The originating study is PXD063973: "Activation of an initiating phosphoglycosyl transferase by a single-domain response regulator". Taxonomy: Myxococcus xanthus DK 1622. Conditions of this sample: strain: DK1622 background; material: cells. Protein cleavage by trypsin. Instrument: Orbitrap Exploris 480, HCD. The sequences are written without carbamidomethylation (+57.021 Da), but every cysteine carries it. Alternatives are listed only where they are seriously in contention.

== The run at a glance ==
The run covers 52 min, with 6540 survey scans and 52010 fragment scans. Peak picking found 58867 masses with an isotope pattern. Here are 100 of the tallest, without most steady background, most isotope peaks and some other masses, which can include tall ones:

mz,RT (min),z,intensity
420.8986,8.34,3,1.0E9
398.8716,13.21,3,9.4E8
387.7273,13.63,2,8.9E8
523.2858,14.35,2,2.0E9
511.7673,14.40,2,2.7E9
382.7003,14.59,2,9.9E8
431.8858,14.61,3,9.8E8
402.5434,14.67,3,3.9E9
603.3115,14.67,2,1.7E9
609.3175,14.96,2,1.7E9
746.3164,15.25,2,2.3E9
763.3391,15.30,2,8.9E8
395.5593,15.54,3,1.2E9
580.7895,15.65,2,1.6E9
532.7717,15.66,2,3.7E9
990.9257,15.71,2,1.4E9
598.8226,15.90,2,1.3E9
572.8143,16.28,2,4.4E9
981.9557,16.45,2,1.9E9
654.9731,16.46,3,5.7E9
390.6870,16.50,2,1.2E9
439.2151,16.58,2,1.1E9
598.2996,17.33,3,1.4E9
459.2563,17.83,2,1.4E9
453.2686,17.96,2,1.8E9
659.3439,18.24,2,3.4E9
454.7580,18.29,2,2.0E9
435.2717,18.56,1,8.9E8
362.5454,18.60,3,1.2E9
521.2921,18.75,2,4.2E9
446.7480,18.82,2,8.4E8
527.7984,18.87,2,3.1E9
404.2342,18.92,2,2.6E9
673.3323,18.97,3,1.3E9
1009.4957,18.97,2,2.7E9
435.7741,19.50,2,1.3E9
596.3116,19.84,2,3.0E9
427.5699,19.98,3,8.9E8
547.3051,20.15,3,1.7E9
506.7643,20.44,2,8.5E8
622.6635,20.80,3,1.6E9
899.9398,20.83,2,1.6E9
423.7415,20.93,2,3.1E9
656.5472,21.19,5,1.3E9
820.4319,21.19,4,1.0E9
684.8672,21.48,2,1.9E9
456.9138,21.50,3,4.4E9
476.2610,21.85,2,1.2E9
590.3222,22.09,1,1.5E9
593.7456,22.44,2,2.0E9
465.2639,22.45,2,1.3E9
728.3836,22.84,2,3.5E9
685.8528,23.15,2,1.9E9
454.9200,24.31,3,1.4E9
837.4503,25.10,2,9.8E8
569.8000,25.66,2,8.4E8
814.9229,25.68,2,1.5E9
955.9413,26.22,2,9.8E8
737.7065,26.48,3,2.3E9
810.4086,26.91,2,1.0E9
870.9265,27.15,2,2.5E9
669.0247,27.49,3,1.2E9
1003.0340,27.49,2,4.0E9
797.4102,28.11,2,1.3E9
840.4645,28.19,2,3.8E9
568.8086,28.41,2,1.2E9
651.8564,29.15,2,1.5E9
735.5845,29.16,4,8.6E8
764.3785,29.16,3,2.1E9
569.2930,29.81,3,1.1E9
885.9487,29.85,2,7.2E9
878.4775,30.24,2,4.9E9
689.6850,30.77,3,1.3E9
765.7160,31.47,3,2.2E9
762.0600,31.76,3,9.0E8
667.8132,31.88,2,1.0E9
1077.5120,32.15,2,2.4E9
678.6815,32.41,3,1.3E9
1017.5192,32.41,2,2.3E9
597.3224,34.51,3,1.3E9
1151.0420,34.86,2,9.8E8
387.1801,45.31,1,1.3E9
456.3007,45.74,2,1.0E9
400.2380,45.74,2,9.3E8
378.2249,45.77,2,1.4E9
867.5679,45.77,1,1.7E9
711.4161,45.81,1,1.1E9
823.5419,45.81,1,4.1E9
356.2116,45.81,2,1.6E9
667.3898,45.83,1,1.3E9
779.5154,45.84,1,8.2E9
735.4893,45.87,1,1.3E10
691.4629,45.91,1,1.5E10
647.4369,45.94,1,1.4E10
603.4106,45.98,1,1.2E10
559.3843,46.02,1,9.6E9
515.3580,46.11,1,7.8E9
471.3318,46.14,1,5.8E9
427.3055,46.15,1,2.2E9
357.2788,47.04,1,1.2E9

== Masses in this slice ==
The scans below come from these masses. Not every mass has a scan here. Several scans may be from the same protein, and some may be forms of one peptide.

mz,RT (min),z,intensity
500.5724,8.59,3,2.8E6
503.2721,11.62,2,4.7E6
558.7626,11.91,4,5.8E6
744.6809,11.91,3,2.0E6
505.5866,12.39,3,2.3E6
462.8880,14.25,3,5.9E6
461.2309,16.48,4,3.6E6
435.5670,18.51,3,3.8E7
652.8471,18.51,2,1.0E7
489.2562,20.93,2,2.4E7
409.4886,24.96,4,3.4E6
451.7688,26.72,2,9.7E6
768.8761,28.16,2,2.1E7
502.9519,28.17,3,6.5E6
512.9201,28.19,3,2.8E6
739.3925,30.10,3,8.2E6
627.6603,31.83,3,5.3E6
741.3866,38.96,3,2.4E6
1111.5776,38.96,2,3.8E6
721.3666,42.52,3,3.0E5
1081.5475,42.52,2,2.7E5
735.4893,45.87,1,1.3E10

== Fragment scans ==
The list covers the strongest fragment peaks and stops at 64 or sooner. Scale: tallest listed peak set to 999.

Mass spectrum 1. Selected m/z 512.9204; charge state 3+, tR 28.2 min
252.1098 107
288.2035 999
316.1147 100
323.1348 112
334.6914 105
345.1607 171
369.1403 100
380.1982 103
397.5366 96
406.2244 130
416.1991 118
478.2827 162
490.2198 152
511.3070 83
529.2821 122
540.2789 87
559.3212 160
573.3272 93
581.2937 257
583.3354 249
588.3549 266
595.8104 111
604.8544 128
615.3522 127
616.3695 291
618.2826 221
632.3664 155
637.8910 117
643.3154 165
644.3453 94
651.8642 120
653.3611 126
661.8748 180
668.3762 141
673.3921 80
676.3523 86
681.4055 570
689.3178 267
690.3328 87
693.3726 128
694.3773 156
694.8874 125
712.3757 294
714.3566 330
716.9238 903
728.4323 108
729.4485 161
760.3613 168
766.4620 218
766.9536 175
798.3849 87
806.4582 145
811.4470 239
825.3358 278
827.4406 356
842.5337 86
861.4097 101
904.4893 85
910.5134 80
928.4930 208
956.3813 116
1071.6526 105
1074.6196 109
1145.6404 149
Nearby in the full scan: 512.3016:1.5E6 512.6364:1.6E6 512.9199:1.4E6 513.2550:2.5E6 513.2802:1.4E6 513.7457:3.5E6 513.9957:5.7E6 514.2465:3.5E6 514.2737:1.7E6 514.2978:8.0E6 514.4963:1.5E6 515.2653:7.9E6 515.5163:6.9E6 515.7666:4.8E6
Fragment matches:
- 618.2826: y5
- 689.3178: y6
- 760.3613: y7
- 861.4097: y8
- 345.1607: b3
- 416.1991: b4
- 529.2821: b5
- 676.3523: b6
- 644.3453: y12-18^2+
Best hit: ACLAIFTAAQEDAR - 0.90
Probably co-isolated: DSLHEQDMWVVEGLTHR/4 at m/z 513.75, with y5 583.3354, y6 712.3757, y7 811.4470, b7 825.3358, y8 910.5134, b8 956.3813

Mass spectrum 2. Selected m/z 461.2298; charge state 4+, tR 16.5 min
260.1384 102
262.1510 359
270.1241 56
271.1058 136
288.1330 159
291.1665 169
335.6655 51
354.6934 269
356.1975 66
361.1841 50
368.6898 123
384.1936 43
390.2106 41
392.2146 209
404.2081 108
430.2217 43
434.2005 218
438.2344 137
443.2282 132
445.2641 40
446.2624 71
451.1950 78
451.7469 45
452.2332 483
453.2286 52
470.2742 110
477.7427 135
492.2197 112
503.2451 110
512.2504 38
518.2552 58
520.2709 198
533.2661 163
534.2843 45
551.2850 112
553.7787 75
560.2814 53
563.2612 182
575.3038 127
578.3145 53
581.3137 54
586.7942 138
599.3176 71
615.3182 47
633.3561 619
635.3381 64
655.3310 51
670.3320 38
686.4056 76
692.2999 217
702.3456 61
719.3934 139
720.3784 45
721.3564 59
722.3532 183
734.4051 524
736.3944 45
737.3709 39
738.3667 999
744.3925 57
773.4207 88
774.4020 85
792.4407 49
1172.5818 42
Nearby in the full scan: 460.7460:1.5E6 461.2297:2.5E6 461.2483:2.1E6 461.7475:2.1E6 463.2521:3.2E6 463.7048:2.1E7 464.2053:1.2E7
Fragment matches:
- 262.1510: y2
- 434.2005: y4
- 533.2661: y5
- 670.3320: y6
- 335.6655: y6^2+
- 518.2552: y9^2+
- 553.7787: y10^2+
- 470.2742: b4
- 599.3176: b5
- 368.6898: b6^2+
- 404.2081: b7^2+
- 477.7427: b8^2+
- 551.2850: b9^2+
- 1172.5818: b10
- 586.7942: b10^2+
- 655.3310: b11^2+
- 581.3137: b5-18
Best hit: VVRDEHAFFAHVGDSR - 0.99

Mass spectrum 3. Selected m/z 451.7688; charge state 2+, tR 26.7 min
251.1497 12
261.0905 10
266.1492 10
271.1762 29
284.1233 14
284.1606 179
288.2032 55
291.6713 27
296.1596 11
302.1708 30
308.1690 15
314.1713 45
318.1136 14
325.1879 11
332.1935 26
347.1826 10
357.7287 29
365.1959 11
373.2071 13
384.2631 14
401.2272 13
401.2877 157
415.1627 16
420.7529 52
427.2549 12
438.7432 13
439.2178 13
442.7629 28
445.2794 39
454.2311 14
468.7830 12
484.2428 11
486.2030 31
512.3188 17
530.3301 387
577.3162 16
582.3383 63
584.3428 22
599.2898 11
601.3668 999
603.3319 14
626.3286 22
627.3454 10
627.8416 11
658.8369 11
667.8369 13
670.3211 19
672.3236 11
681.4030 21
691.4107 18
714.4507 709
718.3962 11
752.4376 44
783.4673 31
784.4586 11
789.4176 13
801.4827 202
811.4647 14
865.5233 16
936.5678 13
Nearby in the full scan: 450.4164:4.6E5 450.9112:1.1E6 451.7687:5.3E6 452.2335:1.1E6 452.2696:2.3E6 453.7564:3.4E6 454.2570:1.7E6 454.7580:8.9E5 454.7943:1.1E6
Fragment matches:
- 288.2032: y2
- 401.2877: y3
- 530.3301: y4
- 601.3668: y5
- 714.4507: y6
- 357.7287: y6^2+
- 801.4827: y7
- 302.1708: b3
- 373.2071: b4
- 271.1762: y2-17
- 384.2631: y3-17
- 512.3188: y4-18
- 584.3428: y5-17
- 783.4673: y7-18
- 784.4586: y7-17
- 284.1606: b3-18
- 484.2428: b5-18
- 442.7629: parent-18^2+
- 296.1596: LAE-18 internal
- 314.1713: LAE internal
- 427.2549: LAEL internal
Best hit: TSLAELIR - 0.99

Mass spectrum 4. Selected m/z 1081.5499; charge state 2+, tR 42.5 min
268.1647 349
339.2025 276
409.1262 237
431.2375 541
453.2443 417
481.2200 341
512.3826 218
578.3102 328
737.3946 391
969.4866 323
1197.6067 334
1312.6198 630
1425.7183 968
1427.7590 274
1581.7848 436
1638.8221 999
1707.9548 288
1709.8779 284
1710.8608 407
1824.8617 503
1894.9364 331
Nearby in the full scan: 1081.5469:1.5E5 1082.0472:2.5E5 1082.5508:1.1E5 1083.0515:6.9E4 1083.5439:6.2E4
Fragment matches:
- 431.2375: y4
- 578.3102: y5
- 969.4866: y8
- 1197.6067: y10
- 1312.6198: y11
- 1425.7183: y12
- 1581.7848: y14
- 1638.8221: y15
- 1709.8779: y16
- 1894.9364: y18
- 268.1647: b3
- 339.2025: b4
- 453.2443: b5
- 737.3946: b9
Best hit: APVANAGGVLDDLDYLFGQAR - 0.99

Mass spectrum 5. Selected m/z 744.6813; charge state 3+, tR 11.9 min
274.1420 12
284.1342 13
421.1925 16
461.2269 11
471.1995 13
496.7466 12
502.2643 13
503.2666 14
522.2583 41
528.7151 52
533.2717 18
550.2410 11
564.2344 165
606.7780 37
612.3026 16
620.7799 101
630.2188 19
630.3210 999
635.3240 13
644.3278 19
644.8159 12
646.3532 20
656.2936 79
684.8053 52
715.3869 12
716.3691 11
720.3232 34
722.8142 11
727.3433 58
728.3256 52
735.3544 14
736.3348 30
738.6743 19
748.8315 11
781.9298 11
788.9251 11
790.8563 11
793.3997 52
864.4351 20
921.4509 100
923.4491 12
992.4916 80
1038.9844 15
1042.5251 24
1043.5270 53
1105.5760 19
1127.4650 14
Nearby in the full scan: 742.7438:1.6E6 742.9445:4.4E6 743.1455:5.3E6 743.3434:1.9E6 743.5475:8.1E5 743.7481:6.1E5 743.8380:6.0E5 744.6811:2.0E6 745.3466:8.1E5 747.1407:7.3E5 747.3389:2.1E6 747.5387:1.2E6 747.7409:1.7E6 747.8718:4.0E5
Fragment matches:
- 284.1342: y3
- 421.1925: y4
- 635.3240: y6
- 793.3997: y8
- 864.4351: y9
- 921.4509: y10
- 461.2269: y10^2+
- 992.4916: y11
- 496.7466: y11^2+
- 1105.5760: y12
- 471.1995: b9^2+
- 528.7151: b10^2+
- 1127.4650: b11
- 564.2344: b11^2+
- 620.7799: b12^2+
- 656.2936: b13^2+
- 684.8053: b14^2+
- 720.3232: b15^2+
- 748.8315: b16^2+
- 1038.9844: b22^2+
- 790.8563: b17-17^2+
- 738.6743: parent-18^3+
Best hit: HAAHQHGSDDALAGAGTLTHGAH - 0.99

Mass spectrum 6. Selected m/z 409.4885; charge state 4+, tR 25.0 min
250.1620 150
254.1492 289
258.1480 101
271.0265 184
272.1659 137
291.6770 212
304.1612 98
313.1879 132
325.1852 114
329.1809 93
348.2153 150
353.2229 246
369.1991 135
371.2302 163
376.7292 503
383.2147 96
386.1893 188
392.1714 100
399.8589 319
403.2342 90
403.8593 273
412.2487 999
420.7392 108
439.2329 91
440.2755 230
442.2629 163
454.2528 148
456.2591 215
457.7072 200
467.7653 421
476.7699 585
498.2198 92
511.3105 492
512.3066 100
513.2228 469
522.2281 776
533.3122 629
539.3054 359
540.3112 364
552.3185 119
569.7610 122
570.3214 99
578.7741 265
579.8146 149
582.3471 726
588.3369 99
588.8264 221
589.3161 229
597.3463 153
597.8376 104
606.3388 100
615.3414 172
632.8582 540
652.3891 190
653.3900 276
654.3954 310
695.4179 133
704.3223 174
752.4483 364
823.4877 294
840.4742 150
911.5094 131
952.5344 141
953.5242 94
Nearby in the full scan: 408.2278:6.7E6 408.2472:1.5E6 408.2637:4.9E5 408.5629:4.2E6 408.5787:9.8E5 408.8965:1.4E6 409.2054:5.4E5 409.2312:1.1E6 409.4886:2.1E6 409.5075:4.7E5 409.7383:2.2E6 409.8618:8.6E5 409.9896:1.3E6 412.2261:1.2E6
Fragment matches:
- 440.2755: y3
- 511.3105: y4
- 582.3471: y5
- 291.6770: y5^2+
- 348.2153: y6^2+
- 752.4483: y7
- 376.7292: y7^2+
- 823.4877: y8
- 412.2487: y8^2+
- 952.5344: y9
- 476.7699: y9^2+
- 533.3122: y10^2+
- 597.3463: y11^2+
- 632.8582: y12^2+
- 272.1659: b3
- 371.2302: b4
- 442.2629: b5
- 570.3214: b6
- 467.7653: y9-18^2+
- 588.3369: y11-18^2+
- 588.8264: y11-17^2+
- 254.1492: b3-18
- 353.2229: b4-18
- 552.3185: b6-18
- 313.1879: AQL internal
Best hit: AISVAQLEAGLAAHRK - 0.99

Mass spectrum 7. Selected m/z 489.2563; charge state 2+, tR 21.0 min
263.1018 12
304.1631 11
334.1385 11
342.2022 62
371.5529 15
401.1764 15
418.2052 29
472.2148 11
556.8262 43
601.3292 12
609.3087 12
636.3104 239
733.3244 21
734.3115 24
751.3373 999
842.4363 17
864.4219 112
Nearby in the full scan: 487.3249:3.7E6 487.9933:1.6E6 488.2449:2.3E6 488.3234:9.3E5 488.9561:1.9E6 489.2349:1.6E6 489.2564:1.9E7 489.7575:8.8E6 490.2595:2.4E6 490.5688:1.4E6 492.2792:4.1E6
Fragment matches:
- 304.1631: y2
- 418.2052: y3
- 636.3104: y5
- 751.3373: y6
- 864.4219: y7
- 342.2022: b3
- 401.1764: y3-17
- 472.2148: y4-17
- 733.3244: y6-18
- 734.3115: y6-17
- 263.1018: DF internal
- 334.1385: DFA internal
Best hit: LIDFANER - 0.99

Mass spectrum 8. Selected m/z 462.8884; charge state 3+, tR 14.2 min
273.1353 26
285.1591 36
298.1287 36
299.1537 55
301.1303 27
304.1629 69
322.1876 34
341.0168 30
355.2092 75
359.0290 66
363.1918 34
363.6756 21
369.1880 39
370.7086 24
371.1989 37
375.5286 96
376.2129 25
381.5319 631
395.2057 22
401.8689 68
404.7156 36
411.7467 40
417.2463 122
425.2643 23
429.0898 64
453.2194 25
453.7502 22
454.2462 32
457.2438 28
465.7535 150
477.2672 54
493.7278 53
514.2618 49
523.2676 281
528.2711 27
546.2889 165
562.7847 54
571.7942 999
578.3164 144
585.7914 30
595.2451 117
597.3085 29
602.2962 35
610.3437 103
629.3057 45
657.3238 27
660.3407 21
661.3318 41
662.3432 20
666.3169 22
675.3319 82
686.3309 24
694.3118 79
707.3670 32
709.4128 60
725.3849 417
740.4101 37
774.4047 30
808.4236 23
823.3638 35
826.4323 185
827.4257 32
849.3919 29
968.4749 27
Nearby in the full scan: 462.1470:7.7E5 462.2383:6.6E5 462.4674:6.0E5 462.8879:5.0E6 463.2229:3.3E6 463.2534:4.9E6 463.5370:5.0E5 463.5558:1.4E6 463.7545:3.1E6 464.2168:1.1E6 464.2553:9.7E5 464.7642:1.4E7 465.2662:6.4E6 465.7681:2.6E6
Fragment matches:
- 304.1629: y2
- 417.2463: y3
- 546.2889: y4
- 675.3319: y5
- 774.4047: y6
- 465.7535: y7^2+
- 523.2676: y8^2+
- 571.7942: y9^2+
- 381.5319: y9^3+
- 629.3057: y10^2+
- 657.3238: y5-18
- 457.2438: y7-17^2+
- 514.2618: y8-18^2+
- 562.7847: y9-18^2+
- 595.2451: b5-18
- 298.1287: b5-18^2+
- 694.3118: b6-18
- 823.3638: b7-18
- 369.1880: PDR internal
Best hit: EDPDRVEELER - 0.99
Probably co-isolated: VTFTTTGAK/2 at m/z 463.25, with y5 477.2672, y6 578.3164, y7 725.3849, y8 826.4323

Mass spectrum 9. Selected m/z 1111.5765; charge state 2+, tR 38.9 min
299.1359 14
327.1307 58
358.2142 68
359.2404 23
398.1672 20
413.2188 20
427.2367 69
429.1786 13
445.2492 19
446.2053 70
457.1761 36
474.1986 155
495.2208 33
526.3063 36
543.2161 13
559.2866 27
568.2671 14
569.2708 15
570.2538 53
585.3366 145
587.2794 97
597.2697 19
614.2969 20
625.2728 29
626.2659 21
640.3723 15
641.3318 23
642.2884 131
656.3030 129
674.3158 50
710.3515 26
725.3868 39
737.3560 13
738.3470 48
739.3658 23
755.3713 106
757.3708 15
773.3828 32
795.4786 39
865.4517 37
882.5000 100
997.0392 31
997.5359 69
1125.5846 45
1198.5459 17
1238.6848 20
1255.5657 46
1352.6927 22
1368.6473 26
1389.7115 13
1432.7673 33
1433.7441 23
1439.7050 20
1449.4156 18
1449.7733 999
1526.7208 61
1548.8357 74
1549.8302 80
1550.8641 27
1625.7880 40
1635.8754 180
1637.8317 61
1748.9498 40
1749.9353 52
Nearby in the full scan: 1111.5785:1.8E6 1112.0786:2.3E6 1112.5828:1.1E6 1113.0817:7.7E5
Fragment matches:
- 359.2404: y3
- 585.3366: y5
- 795.4786: y7
- 882.5000: y8
- 997.5359: y9
- 1125.5846: y10
- 1238.6848: y11
- 1352.6927: y12
- 1449.7733: y13
- 725.3868: y13^2+
- 1548.8357: y14
- 1635.8754: y15
- 1748.9498: y16
- 997.0392: y18^2+
- 327.1307: b3
- 474.1986: b4
- 587.2794: b5
- 674.3158: b6
- 773.3828: b7
- 1637.8317: b15
- 1432.7673: y13-17
- 457.1761: b4-17
- 569.2708: b5-18
- 570.2538: b5-17
- 656.3030: b6-18
- 755.3713: b7-18
- 299.1359: a3
- 446.2053: a4
- 559.2866: a5
- 358.2142: PFL internal
- 1549.8302: y14 13C
Best hit: DNPFLSVPNLQDSPIPEALR - 0.99
Probably co-isolated: ELQDIVSALGCGIGSDFDISK/2 at m/z 1112.54, with y11 1198.5459, y12 1255.5657, y13 1368.6473, y15 1526.7208, y16 1625.7880

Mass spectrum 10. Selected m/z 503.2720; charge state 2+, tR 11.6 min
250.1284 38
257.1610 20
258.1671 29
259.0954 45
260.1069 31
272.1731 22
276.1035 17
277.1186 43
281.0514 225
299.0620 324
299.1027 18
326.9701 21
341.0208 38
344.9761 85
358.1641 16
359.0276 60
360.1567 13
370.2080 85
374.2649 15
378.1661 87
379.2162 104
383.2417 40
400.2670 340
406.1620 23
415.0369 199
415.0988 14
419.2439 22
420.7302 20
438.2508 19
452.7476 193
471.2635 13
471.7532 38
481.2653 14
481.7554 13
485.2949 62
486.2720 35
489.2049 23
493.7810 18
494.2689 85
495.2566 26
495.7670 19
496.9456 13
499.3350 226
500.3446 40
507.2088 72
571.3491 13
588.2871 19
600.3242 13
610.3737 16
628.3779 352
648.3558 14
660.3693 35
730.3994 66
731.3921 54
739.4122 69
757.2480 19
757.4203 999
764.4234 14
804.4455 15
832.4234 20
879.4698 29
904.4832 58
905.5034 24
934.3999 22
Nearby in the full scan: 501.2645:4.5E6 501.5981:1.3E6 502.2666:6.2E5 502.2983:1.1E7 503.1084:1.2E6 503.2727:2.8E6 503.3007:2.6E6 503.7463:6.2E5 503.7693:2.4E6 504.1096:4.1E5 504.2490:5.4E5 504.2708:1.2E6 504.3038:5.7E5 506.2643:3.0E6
Fragment matches:
- 400.2670: y3
- 499.3350: y4
- 628.3779: y5
- 757.4203: y6
- 379.2162: y6^2+
- 904.4832: y7
- 452.7476: y7^2+
- 378.1661: b3
- 507.2088: b4
- 383.2417: y3-17
- 610.3737: y5-18
- 739.4122: y6-18
- 370.2080: y6-18^2+
- 360.1567: b3-18
- 494.2689: parent-18^2+
- 277.1186: FE internal
- 358.1641: EEV internal
- 406.1620: FEE internal
Best hit: TFEEVPKR - 0.99

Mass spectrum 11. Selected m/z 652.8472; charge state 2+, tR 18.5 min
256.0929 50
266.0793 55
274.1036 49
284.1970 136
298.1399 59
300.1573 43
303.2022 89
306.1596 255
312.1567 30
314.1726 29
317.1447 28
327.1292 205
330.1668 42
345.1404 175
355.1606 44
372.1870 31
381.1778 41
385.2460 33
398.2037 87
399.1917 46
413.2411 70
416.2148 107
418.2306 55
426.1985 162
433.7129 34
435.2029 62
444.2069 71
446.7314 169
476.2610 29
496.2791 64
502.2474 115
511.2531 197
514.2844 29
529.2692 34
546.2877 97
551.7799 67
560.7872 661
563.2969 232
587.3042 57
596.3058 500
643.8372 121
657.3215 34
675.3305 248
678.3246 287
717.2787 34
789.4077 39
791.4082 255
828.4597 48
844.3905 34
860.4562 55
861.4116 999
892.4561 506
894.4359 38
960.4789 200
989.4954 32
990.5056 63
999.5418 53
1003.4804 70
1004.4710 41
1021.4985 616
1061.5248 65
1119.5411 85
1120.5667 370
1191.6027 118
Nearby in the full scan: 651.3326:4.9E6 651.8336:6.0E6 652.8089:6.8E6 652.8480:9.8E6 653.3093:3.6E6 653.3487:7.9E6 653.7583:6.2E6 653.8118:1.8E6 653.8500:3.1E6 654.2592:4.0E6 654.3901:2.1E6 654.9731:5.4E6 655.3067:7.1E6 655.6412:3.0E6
Fragment matches:
- 306.1596: y2
- 435.2029: y3
- 563.2969: y4
- 678.3246: y5
- 791.4082: y6
- 892.4561: y7
- 446.7314: y7^2+
- 1021.4985: y8
- 511.2531: y8^2+
- 1120.5667: y9
- 560.7872: y9^2+
- 1191.6027: y10
- 596.3058: y10^2+
- 284.1970: b3
- 413.2411: b4
- 514.2844: b5
- 999.5418: b9
- 1003.4804: y8-18
- 1004.4710: y8-17
- 502.2474: y8-18^2+
- 551.7799: y9-18^2+
- 587.3042: y10-18^2+
- 496.2791: b5-18
- 385.2460: a4
- 643.8372: parent-18^2+
- 300.1573: AVE internal
- 312.1567: VET-18 internal
- 330.1668: VET internal
Best hit: IAVETIDKEMR - 0.99
Probably co-isolated: AGDTVWEQDGVK/2 at m/z 652.81, with y3 303.2022, b4 345.1404, y4 418.2306, b5 444.2069, y5 546.2877, y6 675.3305, y7 861.4116, y8 960.4789, y9 1061.5248

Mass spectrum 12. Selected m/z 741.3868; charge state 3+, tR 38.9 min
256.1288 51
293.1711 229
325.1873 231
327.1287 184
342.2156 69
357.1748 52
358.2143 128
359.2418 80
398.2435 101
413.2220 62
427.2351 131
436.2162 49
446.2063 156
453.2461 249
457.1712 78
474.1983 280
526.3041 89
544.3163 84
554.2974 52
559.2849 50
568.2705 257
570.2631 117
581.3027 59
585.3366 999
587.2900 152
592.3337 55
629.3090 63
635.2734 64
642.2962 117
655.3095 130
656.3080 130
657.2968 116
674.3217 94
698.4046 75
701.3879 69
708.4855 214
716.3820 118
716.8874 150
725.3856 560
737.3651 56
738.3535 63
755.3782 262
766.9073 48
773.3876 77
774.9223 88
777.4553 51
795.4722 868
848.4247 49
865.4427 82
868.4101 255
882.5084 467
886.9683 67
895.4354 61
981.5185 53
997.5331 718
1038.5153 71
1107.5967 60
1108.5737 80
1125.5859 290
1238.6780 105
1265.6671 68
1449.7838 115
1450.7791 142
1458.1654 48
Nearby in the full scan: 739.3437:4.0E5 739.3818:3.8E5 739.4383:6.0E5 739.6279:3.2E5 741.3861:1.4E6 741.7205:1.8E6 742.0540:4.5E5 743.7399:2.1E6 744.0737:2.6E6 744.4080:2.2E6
The same neutral mass as scan 9, in a different charge state and at about the same time. Shared peaks include that scan's y5, y7, y8, y9, y10, y11, y13 and y13^2+.
Fragment matches:
- 359.2418: y3
- 585.3366: y5
- 293.1711: y5^2+
- 795.4722: y7
- 398.2435: y7^2+
- 882.5084: y8
- 997.5331: y9
- 1125.5859: y10
- 1238.6780: y11
- 1449.7838: y13
- 725.3856: y13^2+
- 774.9223: y14^2+
- 327.1287: b3
- 474.1983: b4
- 587.2900: b5
- 674.3217: b6
- 773.3876: b7
- 342.2156: y3-17
- 777.4553: y7-18
- 1107.5967: y10-18
- 1108.5737: y10-17
- 554.2974: y10-18^2+
- 716.3820: y13-18^2+
- 716.8874: y13-17^2+
- 457.1712: b4-17
- 570.2631: b5-17
- 656.3080: b6-18
- 657.2968: b6-17
- 755.3782: b7-18
- 446.2063: a4
- 559.2849: a5
- 325.1873: PNL internal
- 357.1748: LQD internal
- 358.2143: PFL internal
- 453.2461: PNLQ internal
- 544.3163: PFLSV internal
- 568.2705: PNLQD internal
- 655.3095: PNLQDS internal
- 1450.7791: y13 13C
Best hit: DNPFLSVPNLQDSPIPEALR - 0.99

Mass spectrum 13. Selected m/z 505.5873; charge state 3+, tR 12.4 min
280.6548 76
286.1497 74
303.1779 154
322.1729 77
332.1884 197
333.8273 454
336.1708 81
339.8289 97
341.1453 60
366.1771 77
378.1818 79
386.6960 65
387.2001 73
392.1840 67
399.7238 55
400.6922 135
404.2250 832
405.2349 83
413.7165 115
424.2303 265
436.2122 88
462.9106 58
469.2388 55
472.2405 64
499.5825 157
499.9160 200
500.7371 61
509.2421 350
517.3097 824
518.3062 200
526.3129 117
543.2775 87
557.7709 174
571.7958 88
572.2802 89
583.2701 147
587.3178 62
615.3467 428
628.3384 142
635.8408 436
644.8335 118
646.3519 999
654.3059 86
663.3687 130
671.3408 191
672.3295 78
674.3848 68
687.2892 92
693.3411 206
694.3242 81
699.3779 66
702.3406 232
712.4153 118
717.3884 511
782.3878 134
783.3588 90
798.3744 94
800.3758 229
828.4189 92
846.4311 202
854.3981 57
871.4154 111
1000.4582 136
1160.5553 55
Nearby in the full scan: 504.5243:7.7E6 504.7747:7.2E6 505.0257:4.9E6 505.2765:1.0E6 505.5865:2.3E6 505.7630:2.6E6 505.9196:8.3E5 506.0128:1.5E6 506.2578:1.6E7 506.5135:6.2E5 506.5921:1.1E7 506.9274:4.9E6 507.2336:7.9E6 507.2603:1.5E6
Compared with scan 8, this peptide measures about 128.10 Da heavier. Shifted by that mass, divided by the ion's charge: that scan's y4 to 674.3848 (y5 here), y8^2+ to 587.3178 (y9^2+ here), y9^2+ to 635.8408 (y10^2+ here), y9^3+ to 424.2303 (y10^3+ here), y10^2+ to 693.3411 (y11^2+ here).
Fragment matches:
- 674.3848: y5
- 587.3178: y9^2+
- 635.8408: y10^2+
- 424.2303: y10^3+
- 693.3411: y11^2+
- 694.3242: b6-18
- 499.5825: parent-18^3+
- 499.9160: parent-17^3+
Best hit: EDPDRVEELERK - 0.90
Probably co-isolated: LDKDAQEAELTQR/3 at m/z 506.26, with y2 303.1779, y3 404.2250, b4 472.2405, y4 517.3097, b5 543.2775, y5 646.3519, b6 671.3408, y6 717.3884, b7 800.3758, y7 846.4311, b8 871.4154, b9 1000.4582, y10 1160.5553

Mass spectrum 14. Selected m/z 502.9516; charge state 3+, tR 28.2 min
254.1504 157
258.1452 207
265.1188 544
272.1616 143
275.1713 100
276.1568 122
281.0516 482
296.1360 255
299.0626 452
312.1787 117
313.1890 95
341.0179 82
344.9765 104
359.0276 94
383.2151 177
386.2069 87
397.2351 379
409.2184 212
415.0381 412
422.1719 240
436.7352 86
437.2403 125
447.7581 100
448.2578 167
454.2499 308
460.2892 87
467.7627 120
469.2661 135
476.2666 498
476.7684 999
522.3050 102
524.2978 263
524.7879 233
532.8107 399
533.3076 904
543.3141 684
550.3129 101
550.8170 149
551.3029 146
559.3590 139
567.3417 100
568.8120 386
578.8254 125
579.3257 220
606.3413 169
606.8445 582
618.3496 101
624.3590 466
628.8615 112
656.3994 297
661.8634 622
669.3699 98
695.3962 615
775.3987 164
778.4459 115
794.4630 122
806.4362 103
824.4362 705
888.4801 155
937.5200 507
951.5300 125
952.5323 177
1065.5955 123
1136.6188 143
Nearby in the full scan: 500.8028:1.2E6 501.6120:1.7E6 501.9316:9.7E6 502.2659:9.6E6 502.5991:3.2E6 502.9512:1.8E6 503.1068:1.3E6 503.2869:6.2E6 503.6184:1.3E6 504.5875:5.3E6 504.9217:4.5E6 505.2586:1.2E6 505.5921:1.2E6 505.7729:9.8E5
Relative to scan 6, the neutral mass is about 128.09 Da lighter. The peaks in common include that scan's b3. Shifted by that mass: scan 6's y3 to 312.1787 (y2 here), y4 to 383.2151 (y3 here), y5 to 454.2499 (y4 here), y7 to 624.3590 (y6 here), y8 to 695.3962 (y7 here).
Fragment matches:
- 312.1787: y2
- 383.2151: y3
- 454.2499: y4
- 567.3417: y5
- 624.3590: y6
- 695.3962: y7
- 824.4362: y8
- 937.5200: y9
- 469.2661: y9^2+
- 1065.5955: y10
- 1136.6188: y11
- 568.8120: y11^2+
- 618.3496: y12^2+
- 661.8634: y13^2+
- 272.1616: b3
- 550.3129: y5-17
- 806.4362: y8-18
- 524.7879: y10-17^2+
- 254.1504: b3-18
- 258.1452: SVA internal
- 313.1890: AQL internal
- 386.2069: SVAQ internal
Best hit: AISVAQLEAGLAAHR - 0.99

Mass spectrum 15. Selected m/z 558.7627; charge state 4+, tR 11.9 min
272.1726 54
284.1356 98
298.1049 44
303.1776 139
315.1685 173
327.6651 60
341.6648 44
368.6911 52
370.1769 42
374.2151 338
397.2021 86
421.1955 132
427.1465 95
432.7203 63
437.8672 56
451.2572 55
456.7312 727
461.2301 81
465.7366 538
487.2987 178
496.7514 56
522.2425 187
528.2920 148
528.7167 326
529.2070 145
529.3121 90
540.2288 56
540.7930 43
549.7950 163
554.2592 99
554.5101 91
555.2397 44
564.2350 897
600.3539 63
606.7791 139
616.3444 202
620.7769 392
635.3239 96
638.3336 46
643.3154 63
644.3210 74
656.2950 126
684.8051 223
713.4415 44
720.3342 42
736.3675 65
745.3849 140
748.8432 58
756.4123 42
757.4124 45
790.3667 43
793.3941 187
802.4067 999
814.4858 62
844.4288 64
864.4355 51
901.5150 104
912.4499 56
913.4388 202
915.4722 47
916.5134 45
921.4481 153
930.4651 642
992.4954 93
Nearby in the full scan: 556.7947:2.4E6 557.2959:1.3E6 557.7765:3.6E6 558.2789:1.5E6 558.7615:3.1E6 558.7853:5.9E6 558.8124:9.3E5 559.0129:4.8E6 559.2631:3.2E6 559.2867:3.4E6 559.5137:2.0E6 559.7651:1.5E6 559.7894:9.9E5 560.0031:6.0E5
The same neutral mass as scan 5, at another charge and at about the same time. Shared peaks include that scan's y4, y6, y8, y9, y10, y10^2+, y11 and y11^2+.
Fragment matches:
- 284.1356: y3
- 421.1955: y4
- 522.2425: y5
- 635.3239: y6
- 736.3675: y7
- 368.6911: y7^2+
- 793.3941: y8
- 397.2021: y8^2+
- 864.4355: y9
- 432.7203: y9^2+
- 921.4481: y10
- 461.2301: y10^2+
- 992.4954: y11
- 496.7514: y11^2+
- 341.6648: b6^2+
- 370.1769: b7^2+
- 528.7167: b10^2+
- 564.2350: b11^2+
- 620.7769: b12^2+
- 656.2950: b13^2+
- 437.8672: b13^3+
- 684.8051: b14^2+
- 720.3342: b15^2+
- 748.8432: b16^2+
- 790.3667: b17-18^2+
- 554.2592: parent-18^4+
- 554.5101: parent-17^4+
Best hit: HAAHQHGSDDALAGAGTLTHGAH - 0.99
Probably co-isolated: SVQGEELAQR/2 at m/z 558.79, with y2 303.1776, b3 315.1685, y3 374.2151, y4 487.2987, y5 616.3444, y6 745.3849, y7 802.4067, y8 930.4651

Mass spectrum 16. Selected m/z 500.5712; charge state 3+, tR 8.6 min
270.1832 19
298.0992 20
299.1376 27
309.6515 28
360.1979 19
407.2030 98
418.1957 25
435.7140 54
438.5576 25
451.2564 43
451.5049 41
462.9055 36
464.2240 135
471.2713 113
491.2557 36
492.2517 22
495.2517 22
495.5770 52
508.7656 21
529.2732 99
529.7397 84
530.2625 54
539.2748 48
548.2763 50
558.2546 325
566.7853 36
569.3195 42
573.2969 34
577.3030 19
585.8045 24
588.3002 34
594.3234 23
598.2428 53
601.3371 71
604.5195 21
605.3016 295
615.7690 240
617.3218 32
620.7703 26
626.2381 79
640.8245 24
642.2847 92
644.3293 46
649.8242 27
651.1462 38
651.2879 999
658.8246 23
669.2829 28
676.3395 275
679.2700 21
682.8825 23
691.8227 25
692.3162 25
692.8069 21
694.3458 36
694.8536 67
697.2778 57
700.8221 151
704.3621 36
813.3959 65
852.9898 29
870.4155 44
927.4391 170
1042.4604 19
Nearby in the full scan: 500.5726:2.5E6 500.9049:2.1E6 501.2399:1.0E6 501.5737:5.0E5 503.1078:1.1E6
Fragment matches:
- 491.2557: y5
- 548.2763: y6
- 605.3016: y7
- 676.3395: y8
- 813.3959: y9
- 407.2030: y9^2+
- 870.4155: y10
- 435.7140: y10^2+
- 927.4391: y11
- 464.2240: y11^2+
- 529.7397: y12^2+
- 558.2546: y13^2+
- 615.7690: y14^2+
- 651.2879: y15^2+
- 700.8221: y16^2+
- 270.1832: b3
- 642.2847: y15-18^2+
- 691.8227: y16-18^2+
Best hit: VVADGMGGHAGGGTASR - 0.99

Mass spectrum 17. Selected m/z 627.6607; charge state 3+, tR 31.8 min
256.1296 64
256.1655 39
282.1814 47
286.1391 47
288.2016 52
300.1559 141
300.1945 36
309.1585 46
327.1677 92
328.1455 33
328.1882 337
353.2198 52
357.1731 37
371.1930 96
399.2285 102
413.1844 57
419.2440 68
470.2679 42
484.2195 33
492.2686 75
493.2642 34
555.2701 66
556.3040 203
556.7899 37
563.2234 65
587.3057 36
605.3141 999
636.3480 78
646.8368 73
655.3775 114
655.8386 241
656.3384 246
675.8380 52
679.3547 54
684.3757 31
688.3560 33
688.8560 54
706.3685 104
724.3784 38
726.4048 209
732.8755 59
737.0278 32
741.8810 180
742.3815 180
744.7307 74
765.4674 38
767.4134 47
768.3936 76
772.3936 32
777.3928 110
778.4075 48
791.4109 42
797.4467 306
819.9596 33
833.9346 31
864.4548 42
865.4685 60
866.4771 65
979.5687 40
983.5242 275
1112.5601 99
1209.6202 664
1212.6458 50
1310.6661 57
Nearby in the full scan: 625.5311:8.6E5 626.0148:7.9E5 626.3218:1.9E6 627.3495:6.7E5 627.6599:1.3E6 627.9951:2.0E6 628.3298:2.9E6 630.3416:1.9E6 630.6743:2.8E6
Fragment matches:
- 288.2016: y2
- 419.2440: y3
- 556.3040: y4
- 655.3775: y5
- 726.4048: y6
- 797.4467: y7
- 983.5242: y8
- 492.2686: y8^2+
- 1112.5601: y9
- 556.7899: y9^2+
- 1209.6202: y10
- 605.3141: y10^2+
- 1310.6661: y11
- 655.8386: y11^2+
- 706.3685: y12^2+
- 741.8810: y13^2+
- 777.3928: y14^2+
- 833.9346: y15^2+
- 328.1882: b3
- 399.2285: b4
- 470.2679: b5
- 646.8368: y11-18^2+
- 732.8755: y13-18^2+
- 768.3936: y14-18^2+
- 300.1945: a3
- 256.1655: LAA internal
- 300.1559: DLA internal
- 371.1930: DLAA internal
- 413.1844: PEW internal
- 484.2195: PEWA internal
- 656.3384: y11^2+ 13C
- 742.3815: y13^2+ 13C
Best hit: VDLAATTPEWAAVHMLR - 0.99

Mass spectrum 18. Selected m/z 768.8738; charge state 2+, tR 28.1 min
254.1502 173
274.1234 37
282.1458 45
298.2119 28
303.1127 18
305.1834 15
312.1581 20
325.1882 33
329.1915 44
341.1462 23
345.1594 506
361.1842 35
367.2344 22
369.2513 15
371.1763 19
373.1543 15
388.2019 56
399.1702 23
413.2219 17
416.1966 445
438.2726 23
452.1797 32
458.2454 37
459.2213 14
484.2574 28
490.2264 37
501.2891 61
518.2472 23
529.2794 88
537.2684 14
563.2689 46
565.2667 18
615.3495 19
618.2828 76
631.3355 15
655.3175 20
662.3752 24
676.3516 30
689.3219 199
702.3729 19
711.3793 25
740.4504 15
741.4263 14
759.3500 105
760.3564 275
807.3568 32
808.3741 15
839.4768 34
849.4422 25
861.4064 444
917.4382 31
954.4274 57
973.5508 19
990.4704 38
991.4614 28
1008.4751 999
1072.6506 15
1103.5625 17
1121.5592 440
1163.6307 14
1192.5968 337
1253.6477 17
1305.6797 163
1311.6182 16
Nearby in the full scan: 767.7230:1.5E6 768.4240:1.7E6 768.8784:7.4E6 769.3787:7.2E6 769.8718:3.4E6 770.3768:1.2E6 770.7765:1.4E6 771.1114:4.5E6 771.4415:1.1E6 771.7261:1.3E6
The same neutral mass as scan 1, at another charge and at about the same time. The peaks in common include that scan's b3, b4, b5, b6, y5, y6, y7 and y8.
Fragment matches:
- 361.1842: y3
- 490.2264: y4
- 618.2828: y5
- 689.3219: y6
- 760.3564: y7
- 861.4064: y8
- 1008.4751: y9
- 1121.5592: y10
- 1192.5968: y11
- 1305.6797: y12
- 345.1594: b3
- 416.1966: b4
- 529.2794: b5
- 676.3516: b6
- 990.4704: y9-18
- 388.2019: a4
- 501.2891: a5
- 274.1234: CL internal
- 298.2119: LAI internal
- 458.2454: CLAI internal
Best hit: ACLAIFTAAQEDAR - 0.99

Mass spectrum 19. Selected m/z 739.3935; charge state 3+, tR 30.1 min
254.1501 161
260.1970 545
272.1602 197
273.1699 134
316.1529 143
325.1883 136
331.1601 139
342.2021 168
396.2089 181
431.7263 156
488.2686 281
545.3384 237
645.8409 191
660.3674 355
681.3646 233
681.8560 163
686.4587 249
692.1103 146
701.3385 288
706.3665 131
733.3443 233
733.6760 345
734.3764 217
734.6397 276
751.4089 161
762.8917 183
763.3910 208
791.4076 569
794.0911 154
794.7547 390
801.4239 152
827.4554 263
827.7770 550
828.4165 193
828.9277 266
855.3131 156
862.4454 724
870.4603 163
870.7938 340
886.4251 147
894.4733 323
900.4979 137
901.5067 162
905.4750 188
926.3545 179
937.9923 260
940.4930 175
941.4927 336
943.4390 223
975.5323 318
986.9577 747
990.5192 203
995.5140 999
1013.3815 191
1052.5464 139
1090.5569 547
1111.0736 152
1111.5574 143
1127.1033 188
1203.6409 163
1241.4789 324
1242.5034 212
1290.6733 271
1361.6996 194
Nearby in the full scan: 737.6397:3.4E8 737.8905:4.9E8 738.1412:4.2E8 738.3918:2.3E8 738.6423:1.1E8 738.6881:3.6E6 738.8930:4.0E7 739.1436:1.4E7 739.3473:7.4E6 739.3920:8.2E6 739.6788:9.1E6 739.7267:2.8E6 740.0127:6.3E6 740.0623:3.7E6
Fragment matches:
- 686.4587: y6
- 828.9277: y15^2+
- 937.9923: y17^2+
- 995.5140: y18^2+
- 342.2021: b3
- 763.3910: y14-17^2+
- 941.4927: b8-18
Best hit: LIDFANERGGDDNITVIVVR - 0.60
Probably co-isolated: DKSDDMYASIDLAMDKIER/3 at m/z 739.35, with b3 331.1601, y4 545.3384, y5 660.3674, y6 791.4076, y7 862.4454, b8 926.3545, y8 975.5323, y9 1090.5569, y10 1203.6409, y11 1290.6733

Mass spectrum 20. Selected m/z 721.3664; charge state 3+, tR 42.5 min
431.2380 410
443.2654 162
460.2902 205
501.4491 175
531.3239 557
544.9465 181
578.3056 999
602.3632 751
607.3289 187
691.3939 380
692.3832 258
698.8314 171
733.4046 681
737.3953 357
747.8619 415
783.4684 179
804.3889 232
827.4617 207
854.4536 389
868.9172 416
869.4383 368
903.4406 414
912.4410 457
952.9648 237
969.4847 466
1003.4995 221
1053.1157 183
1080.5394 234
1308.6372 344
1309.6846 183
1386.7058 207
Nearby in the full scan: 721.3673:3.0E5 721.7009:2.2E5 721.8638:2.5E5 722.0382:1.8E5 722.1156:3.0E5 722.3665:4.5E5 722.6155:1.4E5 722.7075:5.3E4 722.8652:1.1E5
The same neutral mass as scan 4, in a different charge state and at about the same time. The peaks in common include that scan's b9, y4, y5 and y8.
Fragment matches:
- 431.2380: y4
- 578.3056: y5
- 691.3939: y6
- 854.4536: y7
- 969.4847: y8
- 912.4410: y17^2+
- 737.3953: b9
- 1080.5394: b12
- 1308.6372: b14
- 903.4406: y17-18^2+
Best hit: APVANAGGVLDDLDYLFGQAR - 0.90
Probably co-isolated: VEDGKEESVDVHAVLESVTQMAASVVR/4 at m/z 721.86, with y4 460.2902, y5 531.3239, y6 602.3632, y7 733.4046

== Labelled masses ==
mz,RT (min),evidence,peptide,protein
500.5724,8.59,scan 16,VVADGMGGHAGGGTASR,"Serine/threonine protein phosphatase, 2C family (Q1D1H4)"
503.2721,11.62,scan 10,TFEEVPKR,"Serine/threonine protein phosphatase, 2C family (Q1D1H4)"
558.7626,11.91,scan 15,HAAHQHGSDDALAGAGTLTHGAH,"Oxidoredutase membrane subunit, NrfD family (Q1CZF8)"
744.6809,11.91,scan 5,HAAHQHGSDDALAGAGTLTHGAH,"Oxidoredutase membrane subunit, NrfD family (Q1CZF8)"
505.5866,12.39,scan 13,EDPDRVEELERK,General secretion protein E N-terminal domain protein (Q1CX93)
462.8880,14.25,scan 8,EDPDRVEELER,General secretion protein E N-terminal domain protein (Q1CX93)
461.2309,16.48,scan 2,VVRDEHAFFAHVGDSR,"Serine/threonine protein phosphatase, 2C family (Q1D1H4)"
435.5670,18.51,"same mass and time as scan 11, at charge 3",IAVETIDKEMR,"Serine/threonine protein phosphatase, 2C family (Q1D1H4)"
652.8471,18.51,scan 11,IAVETIDKEMR,"Serine/threonine protein phosphatase, 2C family (Q1D1H4)"
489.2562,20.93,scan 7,LIDFANER,"Serine/threonine protein phosphatase, 2C family (Q1D1H4)"
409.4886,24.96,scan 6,AISVAQLEAGLAAHRK,General secretion protein E N-terminal domain protein (Q1CX93)
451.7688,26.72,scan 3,TSLAELIR,General secretion protein E N-terminal domain protein (Q1CX93)
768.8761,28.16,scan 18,ACLAIFTAAQEDAR,"Serine/threonine protein phosphatase, 2C family (Q1D1H4)"
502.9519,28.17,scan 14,AISVAQLEAGLAAHR,General secretion protein E N-terminal domain protein (Q1CX93)
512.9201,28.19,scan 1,ACLAIFTAAQEDAR,"Serine/threonine protein phosphatase, 2C family (Q1D1H4)"
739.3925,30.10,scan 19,LIDFANERGGDDNITVIVVR (uncertain),"Serine/threonine protein phosphatase, 2C family (Q1D1H4), if the peptide is right"
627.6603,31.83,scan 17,VDLAATTPEWAAVHMLR,General secretion protein E N-terminal domain protein (Q1CX93)
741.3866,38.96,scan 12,DNPFLSVPNLQDSPIPEALR,"Serine/threonine protein phosphatase, 2C family (Q1D1H4)"
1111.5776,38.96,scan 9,DNPFLSVPNLQDSPIPEALR,"Serine/threonine protein phosphatase, 2C family (Q1D1H4)"
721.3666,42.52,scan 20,APVANAGGVLDDLDYLFGQAR,General secretion protein E N-terminal domain protein (Q1CX93)
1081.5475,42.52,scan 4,APVANAGGVLDDLDYLFGQAR,General secretion protein E N-terminal domain protein (Q1CX93)
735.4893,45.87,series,"probably an ethoxylated polymer, one of a series 44.026 Da apart in neutral mass",-

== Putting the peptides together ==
- Scans 1, 2, 7, 9, 10, 11, 12, 16 and 18: 7 peptides of Serine/threonine protein phosphatase, 2C family (MXAN_5349, Q1D1H4). These scans cover residues 44-71, 78-97, 103-116, 128-143 and 235-250 of its 265 residues. Scan 19 may belong here too.
- Scans 3, 4, 6, 8, 13, 14, 17 and 20: 7 peptides of General secretion protein E N-terminal domain protein (MXAN_6863, Q1CX93). These scans cover residues 15-30, 63-79, 204-211 and 231-263 of its 296 residues.